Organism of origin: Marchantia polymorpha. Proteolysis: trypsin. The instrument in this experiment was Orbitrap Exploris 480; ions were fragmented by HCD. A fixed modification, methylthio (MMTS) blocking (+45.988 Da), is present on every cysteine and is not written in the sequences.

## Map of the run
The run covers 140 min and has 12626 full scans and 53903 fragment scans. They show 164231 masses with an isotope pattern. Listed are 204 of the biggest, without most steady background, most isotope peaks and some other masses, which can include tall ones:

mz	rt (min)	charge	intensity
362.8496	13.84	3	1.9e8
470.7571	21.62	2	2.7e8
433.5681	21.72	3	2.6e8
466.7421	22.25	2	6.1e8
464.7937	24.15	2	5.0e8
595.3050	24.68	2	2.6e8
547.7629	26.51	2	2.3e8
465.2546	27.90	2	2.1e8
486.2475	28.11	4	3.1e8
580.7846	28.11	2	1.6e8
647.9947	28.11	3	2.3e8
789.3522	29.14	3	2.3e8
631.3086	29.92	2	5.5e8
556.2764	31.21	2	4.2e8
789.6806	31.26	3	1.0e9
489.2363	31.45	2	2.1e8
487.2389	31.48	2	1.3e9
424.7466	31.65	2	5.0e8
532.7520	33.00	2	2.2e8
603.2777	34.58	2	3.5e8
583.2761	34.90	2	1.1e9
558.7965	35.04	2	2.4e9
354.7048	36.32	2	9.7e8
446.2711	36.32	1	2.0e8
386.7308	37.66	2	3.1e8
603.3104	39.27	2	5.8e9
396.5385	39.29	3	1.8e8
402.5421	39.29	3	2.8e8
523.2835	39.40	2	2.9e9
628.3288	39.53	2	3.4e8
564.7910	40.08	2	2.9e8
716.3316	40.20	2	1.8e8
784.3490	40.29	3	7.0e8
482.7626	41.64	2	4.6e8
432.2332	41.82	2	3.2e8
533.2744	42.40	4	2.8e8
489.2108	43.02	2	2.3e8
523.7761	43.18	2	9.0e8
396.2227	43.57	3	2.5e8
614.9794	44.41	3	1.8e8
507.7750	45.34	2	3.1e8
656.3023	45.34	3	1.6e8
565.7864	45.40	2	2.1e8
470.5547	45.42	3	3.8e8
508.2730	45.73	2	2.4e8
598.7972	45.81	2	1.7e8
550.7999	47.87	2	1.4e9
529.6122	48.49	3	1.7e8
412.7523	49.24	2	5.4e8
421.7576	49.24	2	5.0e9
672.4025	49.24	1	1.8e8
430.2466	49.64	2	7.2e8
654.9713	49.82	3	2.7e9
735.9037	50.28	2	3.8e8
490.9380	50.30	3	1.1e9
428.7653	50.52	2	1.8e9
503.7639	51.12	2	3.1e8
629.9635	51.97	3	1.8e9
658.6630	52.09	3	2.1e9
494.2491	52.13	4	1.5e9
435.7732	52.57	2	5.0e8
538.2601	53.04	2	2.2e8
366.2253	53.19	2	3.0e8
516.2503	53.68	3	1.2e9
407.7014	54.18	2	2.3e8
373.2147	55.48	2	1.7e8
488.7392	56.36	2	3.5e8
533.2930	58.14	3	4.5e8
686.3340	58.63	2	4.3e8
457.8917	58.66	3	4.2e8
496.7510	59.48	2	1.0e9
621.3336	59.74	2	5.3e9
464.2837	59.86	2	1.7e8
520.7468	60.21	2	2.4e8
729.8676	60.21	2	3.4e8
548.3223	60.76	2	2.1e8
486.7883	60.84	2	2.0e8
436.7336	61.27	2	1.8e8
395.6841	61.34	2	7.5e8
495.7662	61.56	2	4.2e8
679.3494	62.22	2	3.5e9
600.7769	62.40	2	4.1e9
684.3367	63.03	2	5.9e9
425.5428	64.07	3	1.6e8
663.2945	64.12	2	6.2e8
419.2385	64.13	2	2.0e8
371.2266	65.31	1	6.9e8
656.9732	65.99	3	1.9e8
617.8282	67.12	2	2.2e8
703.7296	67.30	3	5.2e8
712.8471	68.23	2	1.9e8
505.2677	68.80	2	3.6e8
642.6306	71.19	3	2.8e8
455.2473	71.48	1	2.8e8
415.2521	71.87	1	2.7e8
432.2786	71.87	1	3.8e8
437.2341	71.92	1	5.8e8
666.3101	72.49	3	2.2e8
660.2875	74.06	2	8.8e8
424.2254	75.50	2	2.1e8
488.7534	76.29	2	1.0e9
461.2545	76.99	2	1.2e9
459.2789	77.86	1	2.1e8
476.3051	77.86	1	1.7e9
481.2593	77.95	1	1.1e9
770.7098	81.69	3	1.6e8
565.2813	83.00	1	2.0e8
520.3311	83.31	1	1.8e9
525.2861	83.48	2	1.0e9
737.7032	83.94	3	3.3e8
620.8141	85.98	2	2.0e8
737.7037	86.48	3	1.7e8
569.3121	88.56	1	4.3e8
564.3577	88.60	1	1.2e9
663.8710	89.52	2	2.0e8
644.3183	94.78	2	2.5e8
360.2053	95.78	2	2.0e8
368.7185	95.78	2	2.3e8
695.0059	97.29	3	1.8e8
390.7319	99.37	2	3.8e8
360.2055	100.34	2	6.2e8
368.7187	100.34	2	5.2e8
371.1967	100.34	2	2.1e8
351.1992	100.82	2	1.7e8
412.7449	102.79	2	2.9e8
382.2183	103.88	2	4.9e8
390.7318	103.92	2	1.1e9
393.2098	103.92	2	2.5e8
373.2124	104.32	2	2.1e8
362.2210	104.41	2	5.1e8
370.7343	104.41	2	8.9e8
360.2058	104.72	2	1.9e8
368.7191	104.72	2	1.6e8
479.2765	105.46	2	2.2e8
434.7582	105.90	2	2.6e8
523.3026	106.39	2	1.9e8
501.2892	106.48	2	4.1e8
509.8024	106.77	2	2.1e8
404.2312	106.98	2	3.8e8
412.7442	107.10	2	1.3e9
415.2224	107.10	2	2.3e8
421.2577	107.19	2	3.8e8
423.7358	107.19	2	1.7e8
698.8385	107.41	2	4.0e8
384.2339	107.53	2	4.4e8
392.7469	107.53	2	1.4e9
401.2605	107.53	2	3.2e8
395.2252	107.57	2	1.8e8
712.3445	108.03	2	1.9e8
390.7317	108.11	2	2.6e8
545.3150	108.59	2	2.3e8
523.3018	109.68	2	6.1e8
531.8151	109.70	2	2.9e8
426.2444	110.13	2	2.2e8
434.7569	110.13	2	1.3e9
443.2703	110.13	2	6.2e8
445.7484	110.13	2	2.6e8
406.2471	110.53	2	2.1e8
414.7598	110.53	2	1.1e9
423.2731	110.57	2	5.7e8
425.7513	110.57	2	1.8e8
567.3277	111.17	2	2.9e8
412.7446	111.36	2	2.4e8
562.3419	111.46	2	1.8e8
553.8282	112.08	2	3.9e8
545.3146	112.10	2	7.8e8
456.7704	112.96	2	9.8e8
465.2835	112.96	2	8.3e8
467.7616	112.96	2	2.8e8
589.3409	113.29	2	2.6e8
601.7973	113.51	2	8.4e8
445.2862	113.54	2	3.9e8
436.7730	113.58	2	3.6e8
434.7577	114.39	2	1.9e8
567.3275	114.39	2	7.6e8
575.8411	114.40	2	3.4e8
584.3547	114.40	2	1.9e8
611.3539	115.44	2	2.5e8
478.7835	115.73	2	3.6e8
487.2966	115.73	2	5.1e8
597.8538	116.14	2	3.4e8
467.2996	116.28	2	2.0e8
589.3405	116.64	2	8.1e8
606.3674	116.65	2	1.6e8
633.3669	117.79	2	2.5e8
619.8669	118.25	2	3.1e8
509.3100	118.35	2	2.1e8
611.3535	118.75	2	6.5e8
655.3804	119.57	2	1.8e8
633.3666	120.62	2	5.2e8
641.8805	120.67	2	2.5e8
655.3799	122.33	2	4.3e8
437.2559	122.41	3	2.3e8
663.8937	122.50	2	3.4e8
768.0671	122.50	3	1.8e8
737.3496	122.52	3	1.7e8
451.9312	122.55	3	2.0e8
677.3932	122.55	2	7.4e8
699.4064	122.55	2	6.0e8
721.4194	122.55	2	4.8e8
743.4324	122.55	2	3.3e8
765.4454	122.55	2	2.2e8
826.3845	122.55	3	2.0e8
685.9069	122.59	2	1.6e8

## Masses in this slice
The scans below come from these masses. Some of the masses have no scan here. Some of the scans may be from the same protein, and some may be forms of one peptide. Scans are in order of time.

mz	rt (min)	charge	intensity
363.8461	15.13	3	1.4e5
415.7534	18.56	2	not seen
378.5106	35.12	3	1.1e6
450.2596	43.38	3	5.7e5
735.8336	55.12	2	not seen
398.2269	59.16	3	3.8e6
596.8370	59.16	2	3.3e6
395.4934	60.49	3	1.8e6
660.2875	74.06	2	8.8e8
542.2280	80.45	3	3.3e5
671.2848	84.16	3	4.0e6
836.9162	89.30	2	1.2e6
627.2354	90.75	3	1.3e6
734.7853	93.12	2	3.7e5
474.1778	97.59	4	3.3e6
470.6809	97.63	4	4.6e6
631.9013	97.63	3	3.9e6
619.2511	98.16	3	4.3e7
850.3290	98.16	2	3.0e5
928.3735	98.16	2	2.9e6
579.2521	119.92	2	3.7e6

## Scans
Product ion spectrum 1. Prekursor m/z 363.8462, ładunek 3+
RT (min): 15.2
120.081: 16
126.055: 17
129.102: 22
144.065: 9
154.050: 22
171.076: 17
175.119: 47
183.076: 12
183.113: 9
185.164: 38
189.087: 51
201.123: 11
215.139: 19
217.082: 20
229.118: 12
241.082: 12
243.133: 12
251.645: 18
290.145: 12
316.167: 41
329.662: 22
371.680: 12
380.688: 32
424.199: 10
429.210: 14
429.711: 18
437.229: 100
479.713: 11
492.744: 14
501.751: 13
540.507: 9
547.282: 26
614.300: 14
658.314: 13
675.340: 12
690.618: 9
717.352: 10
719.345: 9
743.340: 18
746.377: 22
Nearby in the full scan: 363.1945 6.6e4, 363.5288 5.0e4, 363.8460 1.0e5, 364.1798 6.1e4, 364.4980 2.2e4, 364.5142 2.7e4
Candidates:
  SELEEGNRR (prob. 0.98)
Peak annotations: {"y1": 175.12, "a2": 189.09, "b2": 217.08, "y4-NH3++": 243.13, "y4++": 251.65, "y5++": 316.17, "y6-H2O++": 371.68, "y6++": 380.69, "y7++": 437.23, "y8-H2O++": 492.74, "y8++": 501.75, "y5-NH3": 614.30, "y6-NH3": 743.34}

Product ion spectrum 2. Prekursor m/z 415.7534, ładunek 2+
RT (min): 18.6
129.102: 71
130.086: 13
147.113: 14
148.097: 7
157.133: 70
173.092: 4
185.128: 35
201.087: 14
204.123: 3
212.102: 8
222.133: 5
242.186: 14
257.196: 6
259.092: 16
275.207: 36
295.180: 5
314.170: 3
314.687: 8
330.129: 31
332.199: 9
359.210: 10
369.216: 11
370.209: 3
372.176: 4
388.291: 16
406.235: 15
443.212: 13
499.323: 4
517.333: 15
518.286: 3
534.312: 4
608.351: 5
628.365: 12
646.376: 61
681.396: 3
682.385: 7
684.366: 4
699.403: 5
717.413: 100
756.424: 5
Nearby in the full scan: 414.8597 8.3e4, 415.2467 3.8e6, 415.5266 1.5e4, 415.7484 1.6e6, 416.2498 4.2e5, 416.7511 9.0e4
Candidates:
  LAEEIKK (prob. 0.99)
Peak annotations: {"y1-H2O": 129.10, "y1-NH3": 130.09, "y1": 147.11, "a2": 157.13, "int AE-CO": 173.09, "b2": 185.13, "int AE": 201.09, "int IK": 242.19, "y2-H2O": 257.20, "int EE": 259.09, "y2": 275.21, "b3": 314.17, "y5-H2O++": 314.69, "int AEE": 330.13, "y6++": 359.21, "int EEI": 372.18, "y3": 388.29, "b4": 443.21, "y4-H2O": 499.32, "y4": 517.33, "y5-H2O": 628.37, "y5": 646.38, "y6-H2O": 699.40, "y6": 717.41}

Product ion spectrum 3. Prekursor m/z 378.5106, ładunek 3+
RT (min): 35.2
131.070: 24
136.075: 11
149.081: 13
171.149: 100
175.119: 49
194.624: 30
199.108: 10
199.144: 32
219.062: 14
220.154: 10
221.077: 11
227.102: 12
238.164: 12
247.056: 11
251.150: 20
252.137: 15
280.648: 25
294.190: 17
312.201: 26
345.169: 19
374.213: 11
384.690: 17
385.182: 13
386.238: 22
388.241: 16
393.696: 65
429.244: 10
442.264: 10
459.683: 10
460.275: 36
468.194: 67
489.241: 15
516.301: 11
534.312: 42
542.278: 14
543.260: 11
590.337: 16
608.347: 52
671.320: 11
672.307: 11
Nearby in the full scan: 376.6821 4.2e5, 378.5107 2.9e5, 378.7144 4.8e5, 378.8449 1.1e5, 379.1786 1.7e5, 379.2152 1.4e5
Candidates:
  VVCPEGDGRR (prob. 0.99)
Peak annotations: {"a2": 171.15, "y1": 175.12, "y3++": 194.62, "int PE-CO": 199.11, "b2": 199.14, "int CP-CO": 219.06, "int PE": 227.10, "int CP": 247.06, "y4++": 252.14, "y5++": 280.65, "y6++": 345.17, "y7-H2O++": 384.69, "y7-NH3++": 385.18, "y3": 388.24, "y7++": 393.70, "y8-NH3++": 459.68, "y8++": 468.19, "y5-H2O": 542.28, "y5-NH3": 543.26, "y6-H2O": 671.32, "y6-NH3": 672.31}

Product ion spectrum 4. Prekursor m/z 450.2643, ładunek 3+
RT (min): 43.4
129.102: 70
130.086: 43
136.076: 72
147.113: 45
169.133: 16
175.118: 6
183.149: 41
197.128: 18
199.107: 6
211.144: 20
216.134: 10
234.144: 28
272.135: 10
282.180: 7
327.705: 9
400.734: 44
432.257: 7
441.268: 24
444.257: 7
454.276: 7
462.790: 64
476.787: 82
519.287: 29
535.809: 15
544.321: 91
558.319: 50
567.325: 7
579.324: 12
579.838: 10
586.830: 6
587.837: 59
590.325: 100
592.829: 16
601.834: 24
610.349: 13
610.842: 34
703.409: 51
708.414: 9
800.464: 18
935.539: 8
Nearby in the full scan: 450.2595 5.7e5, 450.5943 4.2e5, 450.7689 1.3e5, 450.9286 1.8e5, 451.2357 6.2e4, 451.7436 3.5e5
Candidates:
  RDIIRAVGAYSK (prob. 0.90)
Peak annotations: {"y1-H2O": 129.10, "y1-NH3": 130.09, "imm Y": 136.08, "y1": 147.11, "y3++": 199.11, "y2-H2O": 216.13, "y2": 234.14, "b2": 272.14, "b5++": 327.71, "b8++": 441.27, "prec-H2O+++": 444.26, "b9++": 476.79, "b10++": 558.32, "y11-H2O++": 587.84, "b11-H2O++": 592.83, "b11++": 601.83, "b6-NH3": 708.41, "b9-NH3": 935.54}
Probable co-eluting peptide: VPIASVTGR, 2+, precursor 450.27. Ions: y1 175.12, b2 197.13, y4 432.26, y5 519.29, y6 590.33, y7 703.41, y8 800.46

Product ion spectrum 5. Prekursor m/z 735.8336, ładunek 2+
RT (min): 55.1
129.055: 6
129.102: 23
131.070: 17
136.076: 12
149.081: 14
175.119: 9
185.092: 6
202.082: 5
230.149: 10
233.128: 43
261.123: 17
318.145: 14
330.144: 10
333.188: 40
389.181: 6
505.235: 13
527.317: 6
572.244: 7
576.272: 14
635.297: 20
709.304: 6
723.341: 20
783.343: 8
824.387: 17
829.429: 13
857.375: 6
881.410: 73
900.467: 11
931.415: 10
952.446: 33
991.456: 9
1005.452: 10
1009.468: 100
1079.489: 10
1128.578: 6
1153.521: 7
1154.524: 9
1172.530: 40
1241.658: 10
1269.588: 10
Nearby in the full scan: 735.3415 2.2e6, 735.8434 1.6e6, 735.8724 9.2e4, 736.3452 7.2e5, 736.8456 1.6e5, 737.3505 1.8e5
Candidates:
  GGSPYGAGTFAGDGTR (prob. 0.99)
Peak annotations: {"imm Y": 136.08, "y1": 175.12, "int SP": 185.09, "b3": 202.08, "int PY-CO": 233.13, "int PY": 261.12, "int PYG": 318.15, "y3": 333.19, "int PYGA": 389.18, "y5": 505.24, "b7-H2O": 572.24, "y6": 576.27, "y13++": 635.30, "y7": 723.34, "y8": 824.39, "y9": 881.41, "y10": 952.45, "y11-H2O": 991.46, "y11": 1009.47, "y12-H2O": 1154.52, "y12": 1172.53, "y13": 1269.59}

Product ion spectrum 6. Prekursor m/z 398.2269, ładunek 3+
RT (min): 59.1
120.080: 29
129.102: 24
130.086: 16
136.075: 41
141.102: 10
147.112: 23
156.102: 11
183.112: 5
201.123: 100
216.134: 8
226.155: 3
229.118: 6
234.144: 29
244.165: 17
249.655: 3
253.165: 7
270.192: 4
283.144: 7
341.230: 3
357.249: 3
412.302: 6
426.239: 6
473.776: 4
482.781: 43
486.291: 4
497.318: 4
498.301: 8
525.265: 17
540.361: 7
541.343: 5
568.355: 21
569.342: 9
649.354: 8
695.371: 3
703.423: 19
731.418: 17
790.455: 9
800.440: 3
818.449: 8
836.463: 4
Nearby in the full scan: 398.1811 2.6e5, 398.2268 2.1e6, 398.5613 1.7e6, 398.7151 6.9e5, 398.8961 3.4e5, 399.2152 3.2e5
Relative to scan 4, this peptide measures about 156.11 Da lighter. The peaks in common include scan 4's y1 and y2. Moved by the same mass, divided by the ion's charge: that scan's b5++ to 249.66 (b4++ here).
Candidates:
  DIIRAVGAYSK (prob. 0.99)
Peak annotations: {"y1-H2O": 129.10, "y1-NH3": 130.09, "imm Y": 136.08, "y1": 147.11, "a2": 201.12, "y2-H2O": 216.13, "b2": 229.12, "y2": 234.14, "b4++": 249.66, "int IR": 270.19, "int IRA": 341.23, "y8++": 426.24, "y9-H2O++": 473.78, "y9++": 482.78, "b4": 498.30, "y5": 525.27, "a5": 541.34, "b5": 569.34, "y7": 695.37}

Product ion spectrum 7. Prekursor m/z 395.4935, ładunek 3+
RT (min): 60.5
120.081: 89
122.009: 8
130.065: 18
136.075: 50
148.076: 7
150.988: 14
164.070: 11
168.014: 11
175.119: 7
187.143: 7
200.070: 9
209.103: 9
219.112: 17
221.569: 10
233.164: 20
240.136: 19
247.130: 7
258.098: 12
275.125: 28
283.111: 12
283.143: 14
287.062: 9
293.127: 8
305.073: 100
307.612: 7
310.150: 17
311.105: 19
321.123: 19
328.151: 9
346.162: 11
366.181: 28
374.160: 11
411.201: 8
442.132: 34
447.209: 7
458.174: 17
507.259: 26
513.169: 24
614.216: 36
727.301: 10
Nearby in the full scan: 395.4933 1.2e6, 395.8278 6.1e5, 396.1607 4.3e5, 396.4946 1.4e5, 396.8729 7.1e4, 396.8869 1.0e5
Candidates:
  M(ox)YFLTAHHC (prob. 0.99)
Peak annotations: {"imm F": 120.08, "imm Y": 136.08, "y1": 168.01, "int AH": 209.10, "y3++": 221.57, "int HH-CO": 247.13, "int HH": 275.13, "a2": 283.11, "y2-H2O": 287.06, "y2": 305.07, "y5++": 307.61, "int TAH": 310.15, "b2": 311.11, "int AHH": 346.16, "prec-CH4SO+++": 374.16, "y3": 442.13, "int TAHH": 447.21, "b3": 458.17, "b4-CH4SO": 507.26, "y4": 513.17, "y5": 614.22, "y6": 727.30}

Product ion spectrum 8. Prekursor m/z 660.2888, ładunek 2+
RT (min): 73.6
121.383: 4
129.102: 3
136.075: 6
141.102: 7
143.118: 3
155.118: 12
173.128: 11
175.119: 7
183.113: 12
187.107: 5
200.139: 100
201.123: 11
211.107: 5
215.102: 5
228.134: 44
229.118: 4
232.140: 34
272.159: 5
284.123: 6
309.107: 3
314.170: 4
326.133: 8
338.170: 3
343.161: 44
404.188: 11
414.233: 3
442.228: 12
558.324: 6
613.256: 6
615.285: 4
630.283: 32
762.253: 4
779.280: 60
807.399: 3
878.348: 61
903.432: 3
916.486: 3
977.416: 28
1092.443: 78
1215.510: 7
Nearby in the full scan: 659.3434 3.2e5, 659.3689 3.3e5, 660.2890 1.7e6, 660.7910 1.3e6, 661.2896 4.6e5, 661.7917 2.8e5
Candidates:
  NIDVVCPEGDGR (prob. 0.99)
Peak annotations: {"y1": 175.12, "int DV-CO": 187.11, "a2": 200.14, "int ID-CO": 201.12, "b2-NH3": 211.11, "int DV": 215.10, "b2": 228.13, "int ID": 229.12, "y2": 232.14, "int PEG": 284.12, "int DVV": 314.17, "b3-NH3": 326.13, "b3": 343.16, "y4": 404.19, "a4": 414.23, "b4": 442.23, "y6-NH3": 613.26, "y6": 630.28, "y7-NH3": 762.25, "y7": 779.28, "y8": 878.35, "y9": 977.42, "y10": 1092.44}

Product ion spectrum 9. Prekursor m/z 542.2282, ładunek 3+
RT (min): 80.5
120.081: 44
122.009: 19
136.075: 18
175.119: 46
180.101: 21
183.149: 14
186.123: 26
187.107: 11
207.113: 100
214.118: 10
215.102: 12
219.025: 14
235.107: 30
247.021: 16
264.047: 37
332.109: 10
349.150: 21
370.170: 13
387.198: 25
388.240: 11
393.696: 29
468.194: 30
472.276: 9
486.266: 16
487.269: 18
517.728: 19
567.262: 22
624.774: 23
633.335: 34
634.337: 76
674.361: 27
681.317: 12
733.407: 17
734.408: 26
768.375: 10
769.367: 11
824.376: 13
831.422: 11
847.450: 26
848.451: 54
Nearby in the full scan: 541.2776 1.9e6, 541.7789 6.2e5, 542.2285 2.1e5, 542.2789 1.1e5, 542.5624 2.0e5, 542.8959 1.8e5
Against scan 3, the neutral mass is about 491.15 Da heavier. The peaks in common include scan 3's y1, y3, y7++ and y8++.
Candidates:
  CNIDVVCPEGDGRR (prob. 0.99)
Peak annotations: {"a1": 122.01, "y1": 175.12, "b2-NH3": 247.02, "b2": 264.05, "y3": 388.24, "y7++": 393.70, "y8++": 468.19, "y9++": 517.73, "y10++": 567.26, "y11++": 624.77, "y12++": 681.32, "y7-H2O": 768.38}

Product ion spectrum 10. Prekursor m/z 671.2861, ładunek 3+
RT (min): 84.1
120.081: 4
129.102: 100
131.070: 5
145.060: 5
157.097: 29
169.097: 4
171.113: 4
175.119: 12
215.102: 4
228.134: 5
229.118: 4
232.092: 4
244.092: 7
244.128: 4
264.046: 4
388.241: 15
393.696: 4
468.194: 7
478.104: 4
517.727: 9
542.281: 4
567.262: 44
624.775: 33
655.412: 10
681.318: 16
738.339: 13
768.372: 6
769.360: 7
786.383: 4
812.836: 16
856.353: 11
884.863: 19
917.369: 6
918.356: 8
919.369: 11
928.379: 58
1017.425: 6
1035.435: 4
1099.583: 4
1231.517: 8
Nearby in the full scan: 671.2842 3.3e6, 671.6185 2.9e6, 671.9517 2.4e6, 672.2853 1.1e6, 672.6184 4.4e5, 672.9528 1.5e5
Compared with scan 9, this peptide measures about 387.17 Da heavier. Recurring here: scan 9's y1, y3, y7++, y8++, y9++, y10++, y11++ and y12++.
Candidates:
  GVSGSCNIDVVCPEGDGRR (prob. 0.99)
Peak annotations: {"a2": 129.10, "int SG": 145.06, "b2": 157.10, "y1": 175.12, "int DV": 215.10, "int NI": 228.13, "int ID": 229.12, "int SGS": 232.09, "b3": 244.13, "int CN": 264.05, "y3": 388.24, "y7++": 393.70, "y8++": 468.19, "y9++": 517.73, "y5-H2O": 542.28, "y10++": 567.26, "y11++": 624.78, "y12++": 681.32, "y13++": 738.34, "y7-H2O": 768.37, "y7-NH3": 769.36, "y7": 786.38, "y14++": 812.84, "y15++": 856.35, "y16++": 884.86, "y8-H2O": 917.37, "y8-NH3": 918.36, "b18++": 919.37, "y17++": 928.38, "y9-NH3": 1017.43, "y11-NH3": 1231.52}

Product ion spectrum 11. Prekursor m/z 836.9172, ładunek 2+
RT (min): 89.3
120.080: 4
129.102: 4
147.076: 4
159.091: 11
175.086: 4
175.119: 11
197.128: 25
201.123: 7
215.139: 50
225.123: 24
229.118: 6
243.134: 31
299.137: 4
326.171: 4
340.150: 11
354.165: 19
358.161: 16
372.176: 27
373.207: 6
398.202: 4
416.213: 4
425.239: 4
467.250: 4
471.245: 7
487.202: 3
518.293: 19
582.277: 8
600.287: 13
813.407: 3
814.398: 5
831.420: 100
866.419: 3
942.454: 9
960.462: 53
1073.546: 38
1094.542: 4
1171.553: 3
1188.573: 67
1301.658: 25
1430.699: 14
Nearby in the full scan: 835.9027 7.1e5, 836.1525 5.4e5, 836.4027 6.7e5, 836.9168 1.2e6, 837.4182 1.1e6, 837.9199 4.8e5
Candidates:
  EIEIDIEPTDTIER (prob. 0.99)
Peak annotations: {"y1": 175.12, "int ID-CO": 201.12, "a2": 215.14, "b2-H2O": 225.12, "int ID": 229.12, "b2": 243.13, "int EID-H2O": 340.15, "b3-H2O": 354.17, "int EID": 358.16, "b3": 372.18, "y7++": 416.21, "b4-H2O": 467.25, "int IEID": 471.25, "y4": 518.29, "b5-H2O": 582.28, "b5": 600.29, "y7-H2O": 813.41, "y7-NH3": 814.40, "y7": 831.42, "y8-H2O": 942.45, "y8": 960.46, "y9": 1073.55, "y10-NH3": 1171.55, "y10": 1188.57, "y11": 1301.66, "y12": 1430.70}

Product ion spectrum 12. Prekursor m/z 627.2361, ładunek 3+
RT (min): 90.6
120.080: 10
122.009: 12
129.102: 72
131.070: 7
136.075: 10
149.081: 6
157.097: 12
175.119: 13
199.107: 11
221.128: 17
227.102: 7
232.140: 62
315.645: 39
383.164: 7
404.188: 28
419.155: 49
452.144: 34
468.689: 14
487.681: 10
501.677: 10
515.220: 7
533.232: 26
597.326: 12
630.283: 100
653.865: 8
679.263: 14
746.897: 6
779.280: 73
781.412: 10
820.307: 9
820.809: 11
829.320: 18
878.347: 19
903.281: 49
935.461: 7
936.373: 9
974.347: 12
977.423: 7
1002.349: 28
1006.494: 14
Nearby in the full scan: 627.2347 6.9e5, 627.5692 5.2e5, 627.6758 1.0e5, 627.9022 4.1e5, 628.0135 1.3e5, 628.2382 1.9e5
Against scan 8, this peptide measures about 560.12 Da heavier. Shared peaks include that scan's y1, y2, y4, y6, y7, y8 and y9. Shifted by that mass: scan 8's b4 to 1002.35 (b10 here).
Candidates:
  GVSGSCNIDVVCPEGDGR with an aluminium ion in place of three protons (+23.958 Da) (unlocalised) (prob. 0.90)
Peak annotations: {"a2": 129.10, "b2": 157.10, "y1": 175.12, "int PE-CO": 199.11, "int PE": 227.10, "y2": 232.14, "y6++": 315.65, "y4": 404.19, "y5-H2O": 515.22, "y5": 533.23, "y6": 630.28, "y7": 779.28, "y8": 878.35, "y9": 977.42, "b10": 1002.35}

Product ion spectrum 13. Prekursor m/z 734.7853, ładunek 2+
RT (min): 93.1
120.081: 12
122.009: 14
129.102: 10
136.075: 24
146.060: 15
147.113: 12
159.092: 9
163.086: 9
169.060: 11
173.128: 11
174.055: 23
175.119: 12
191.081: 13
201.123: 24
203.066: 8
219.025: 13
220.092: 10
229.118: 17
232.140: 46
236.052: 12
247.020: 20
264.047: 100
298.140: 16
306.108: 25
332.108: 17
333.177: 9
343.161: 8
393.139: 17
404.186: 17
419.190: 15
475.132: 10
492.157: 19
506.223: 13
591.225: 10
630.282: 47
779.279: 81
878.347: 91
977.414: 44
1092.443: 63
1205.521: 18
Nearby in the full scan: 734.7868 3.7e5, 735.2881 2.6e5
Against scan 8, this peptide measures about 148.99 Da heavier. Shared peaks include scan 8's y1, y2, y4, y6, y7, y8, y9 and y10. Shifted by that mass: scan 8's b3 to 492.16 (b4 here), b4 to 591.23 (b5 here).
Candidates:
  CNIDVVCPEGDGR (prob. 0.99)
Peak annotations: {"a1": 122.01, "y1": 175.12, "int ID-CO": 201.12, "int ID": 229.12, "y2": 232.14, "a2": 236.05, "b2-NH3": 247.02, "b2": 264.05, "int NID": 343.16, "y4": 404.19, "b4-NH3": 475.13, "b4": 492.16, "b5": 591.23, "y6": 630.28, "y7": 779.28, "y8": 878.35, "y9": 977.41, "y10": 1092.44, "y11": 1205.52}

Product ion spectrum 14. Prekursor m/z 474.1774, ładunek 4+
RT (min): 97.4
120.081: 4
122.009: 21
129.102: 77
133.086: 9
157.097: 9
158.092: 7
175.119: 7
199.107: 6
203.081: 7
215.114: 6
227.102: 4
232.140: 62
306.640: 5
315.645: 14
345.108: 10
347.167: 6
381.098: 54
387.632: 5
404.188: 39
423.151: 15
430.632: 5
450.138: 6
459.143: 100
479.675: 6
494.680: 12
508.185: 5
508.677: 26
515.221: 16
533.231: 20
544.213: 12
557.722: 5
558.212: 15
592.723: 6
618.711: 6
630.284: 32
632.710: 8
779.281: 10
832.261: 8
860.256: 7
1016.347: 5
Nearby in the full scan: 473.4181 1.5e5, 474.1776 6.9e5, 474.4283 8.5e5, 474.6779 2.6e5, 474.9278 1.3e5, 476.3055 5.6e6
Against scan 12, this peptide measures about 13.99 Da heavier. The peaks in common include that scan's b2, y1, y2, y4, y5, y6, y6++ and y7. Shifted by that mass: that scan's b10 to 1016.35.
Candidates:
  GVSGSCNIDVVCPEGDGR and a calcium ion in place of two protons (+37.947 Da), position not fixed by the fragments (prob. 0.90)
Peak annotations: {"a2": 129.10, "b2": 157.10, "y1-NH3": 158.09, "y1": 175.12, "int PE-CO": 199.11, "y2-NH3": 215.11, "int PE": 227.10, "y2": 232.14, "y6-H2O++": 306.64, "y6++": 315.65, "y3": 347.17, "y4": 404.19, "y5-H2O": 515.22, "y5": 533.23, "y6": 630.28, "y7": 779.28, "b10": 1016.35}

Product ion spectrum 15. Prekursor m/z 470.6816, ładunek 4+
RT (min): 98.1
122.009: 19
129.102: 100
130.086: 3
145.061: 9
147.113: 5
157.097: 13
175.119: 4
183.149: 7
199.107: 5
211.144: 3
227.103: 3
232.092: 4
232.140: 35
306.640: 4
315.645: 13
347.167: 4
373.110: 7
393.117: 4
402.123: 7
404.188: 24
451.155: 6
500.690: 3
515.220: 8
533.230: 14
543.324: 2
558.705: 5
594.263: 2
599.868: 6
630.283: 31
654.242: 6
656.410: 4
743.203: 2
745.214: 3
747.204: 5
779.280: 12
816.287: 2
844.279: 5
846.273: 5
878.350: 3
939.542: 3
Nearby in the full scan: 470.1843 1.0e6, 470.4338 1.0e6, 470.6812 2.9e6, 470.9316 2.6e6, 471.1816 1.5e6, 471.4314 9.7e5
Candidates: no peptide assigned

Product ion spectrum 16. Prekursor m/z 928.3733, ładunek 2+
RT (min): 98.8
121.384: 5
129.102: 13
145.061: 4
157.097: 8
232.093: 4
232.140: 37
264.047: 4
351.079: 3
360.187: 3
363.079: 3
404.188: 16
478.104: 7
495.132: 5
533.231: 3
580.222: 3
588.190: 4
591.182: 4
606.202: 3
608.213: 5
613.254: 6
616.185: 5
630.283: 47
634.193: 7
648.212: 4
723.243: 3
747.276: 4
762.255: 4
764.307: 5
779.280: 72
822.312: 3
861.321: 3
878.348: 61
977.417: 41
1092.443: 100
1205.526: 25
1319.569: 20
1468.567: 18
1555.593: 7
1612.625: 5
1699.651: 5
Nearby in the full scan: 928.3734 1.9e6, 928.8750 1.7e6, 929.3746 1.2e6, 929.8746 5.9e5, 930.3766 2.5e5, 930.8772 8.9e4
Compared with scan 12, this peptide measures about 23.95 Da lighter. Shared peaks include scan 12's b2, y2, y4, y5, y6, y7, y8 and y9.
Candidates:
  GVSGSCNIDVVCPEGDGR (prob. 0.99)
Peak annotations: {"a2": 129.10, "int SG": 145.06, "b2": 157.10, "int SGS": 232.09, "y2": 232.14, "int CN": 264.05, "int SCN": 351.08, "y4": 404.19, "y5": 533.23, "y6-NH3": 613.25, "y6": 630.28, "b7-NH3": 634.19, "b8-NH3": 747.28, "y7-NH3": 762.26, "b8": 764.31, "y7": 779.28, "b9-H2O": 861.32, "y8": 878.35, "y9": 977.42, "y10": 1092.44, "y11": 1205.53, "y12": 1319.57, "y13": 1468.57, "y14": 1555.59, "y15": 1612.63, "y16": 1699.65}

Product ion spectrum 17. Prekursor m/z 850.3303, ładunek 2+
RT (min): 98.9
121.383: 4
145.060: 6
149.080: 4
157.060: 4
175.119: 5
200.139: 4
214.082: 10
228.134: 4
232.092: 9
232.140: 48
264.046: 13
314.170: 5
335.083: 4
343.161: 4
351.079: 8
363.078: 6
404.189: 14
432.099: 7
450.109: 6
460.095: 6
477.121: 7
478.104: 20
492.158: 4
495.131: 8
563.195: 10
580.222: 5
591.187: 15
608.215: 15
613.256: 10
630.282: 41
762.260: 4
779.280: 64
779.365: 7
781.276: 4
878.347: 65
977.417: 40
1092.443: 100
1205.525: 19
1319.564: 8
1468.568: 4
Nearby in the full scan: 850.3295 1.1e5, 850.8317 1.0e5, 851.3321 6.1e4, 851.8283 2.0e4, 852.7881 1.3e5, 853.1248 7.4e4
Relative to scan 16, the neutral mass is about 156.09 Da lighter. The two peak together, so the shorter may have broken off the longer in the ion source. Shared peaks include that scan's y6, y7, y8, y9, y10, y11, y12 and y13. Moved by the same mass: scan 16's b8 to 608.22 (b6 here).
Candidates:
  SGSCNIDVVCPEGDGR (prob. 0.99)
Peak annotations: {"b2": 145.06, "y1": 175.12, "int NI-CO": 200.14, "b3-H2O": 214.08, "int NI": 228.13, "b3": 232.09, "y2": 232.14, "int CN": 264.05, "int DVV": 314.17, "int NID": 343.16, "int SCN": 351.08, "b4-H2O": 363.08, "y4": 404.19, "b5-H2O": 477.12, "b5-NH3": 478.10, "int CNID": 492.16, "b5": 495.13, "a6": 580.22, "b6-NH3": 591.19, "b6": 608.22, "y6-NH3": 613.26, "y6": 630.28, "y7": 779.28, "y8": 878.35, "y9": 977.42, "y10": 1092.44, "y11": 1205.53, "y12": 1319.56, "y13": 1468.57}

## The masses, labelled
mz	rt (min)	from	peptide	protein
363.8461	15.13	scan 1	SELEEGNRR	starch synthase (A0A176WDY1)
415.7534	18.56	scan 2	LAEEIKK	NAD(P)H dehydrogenase (quinone) (A0A176WHV2)
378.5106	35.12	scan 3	VVCPEGDGRR	Protease 1 (P15636) of Achromobacter lyticus, a contaminant
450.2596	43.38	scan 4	RDIIRAVGAYSK	Protease 1 (P15636) of Achromobacter lyticus, a contaminant
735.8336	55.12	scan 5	GGSPYGAGTFAGDGTR	NAD(P)H dehydrogenase (quinone) (A0A176WHV2)
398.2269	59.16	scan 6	DIIRAVGAYSK	Protease 1 (P15636) of Achromobacter lyticus, a contaminant
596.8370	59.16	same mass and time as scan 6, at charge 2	DIIRAVGAYSK	Protease 1 (P15636) of Achromobacter lyticus, a contaminant
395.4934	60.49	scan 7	M(ox)YFLTAHHC	Protease 1 (P15636) of Achromobacter lyticus, a contaminant
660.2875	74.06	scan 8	NIDVVCPEGDGR	Protease 1 (P15636) of Achromobacter lyticus, a contaminant
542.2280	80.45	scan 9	CNIDVVCPEGDGRR	Protease 1 (P15636) of Achromobacter lyticus, a contaminant
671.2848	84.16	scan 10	GVSGSCNIDVVCPEGDGRR	Protease 1 (P15636) of Achromobacter lyticus, a contaminant
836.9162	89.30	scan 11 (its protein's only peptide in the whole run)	EIEIDIEPTDTIER	Ubiquitin-like domain-containing protein (A0A176WDN4) (rests on one peptide)
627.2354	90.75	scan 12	GVSGSCNIDVVCPEGDGR and an aluminium ion in place of three protons (+23.958 Da), position not fixed by the fragments	Protease 1 (P15636) of Achromobacter lyticus, a contaminant
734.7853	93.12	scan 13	CNIDVVCPEGDGR	Protease 1 (P15636) of Achromobacter lyticus, a contaminant
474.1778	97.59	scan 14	GVSGSCNIDVVCPEGDGR + a calcium ion in place of two protons (+37.947 Da) (site open)	Protease 1 (P15636) of Achromobacter lyticus, a contaminant
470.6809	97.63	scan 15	unknown	-
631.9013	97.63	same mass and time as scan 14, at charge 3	GVSGSCNIDVVCPEGDGR with a calcium ion in place of two protons (+37.947 Da); the site is not settled	Protease 1 (P15636) of Achromobacter lyticus, a contaminant
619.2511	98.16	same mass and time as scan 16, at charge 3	GVSGSCNIDVVCPEGDGR	Protease 1 (P15636) of Achromobacter lyticus, a contaminant
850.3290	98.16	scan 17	SGSCNIDVVCPEGDGR	Protease 1 (P15636) of Achromobacter lyticus, a contaminant
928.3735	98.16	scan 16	GVSGSCNIDVVCPEGDGR	Protease 1 (P15636) of Achromobacter lyticus, a contaminant
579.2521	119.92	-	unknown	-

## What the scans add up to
- Scans 2 and 5: 2 peptides of NAD(P)H dehydrogenase (quinone) (AXG93_4085s1300, A0A176WHV2). These scans cover residues 19-25 and 160-175 of its 204 residues.
- Scans 3, 4, 6, 7, 8, 9, 10, 12, 13, 14, 16 and 17: 10 peptides of Protease 1 (P15636, Achromobacter lyticus), a common contaminant. These scans cover residues 206-235 and 255-263 of its 653 residues.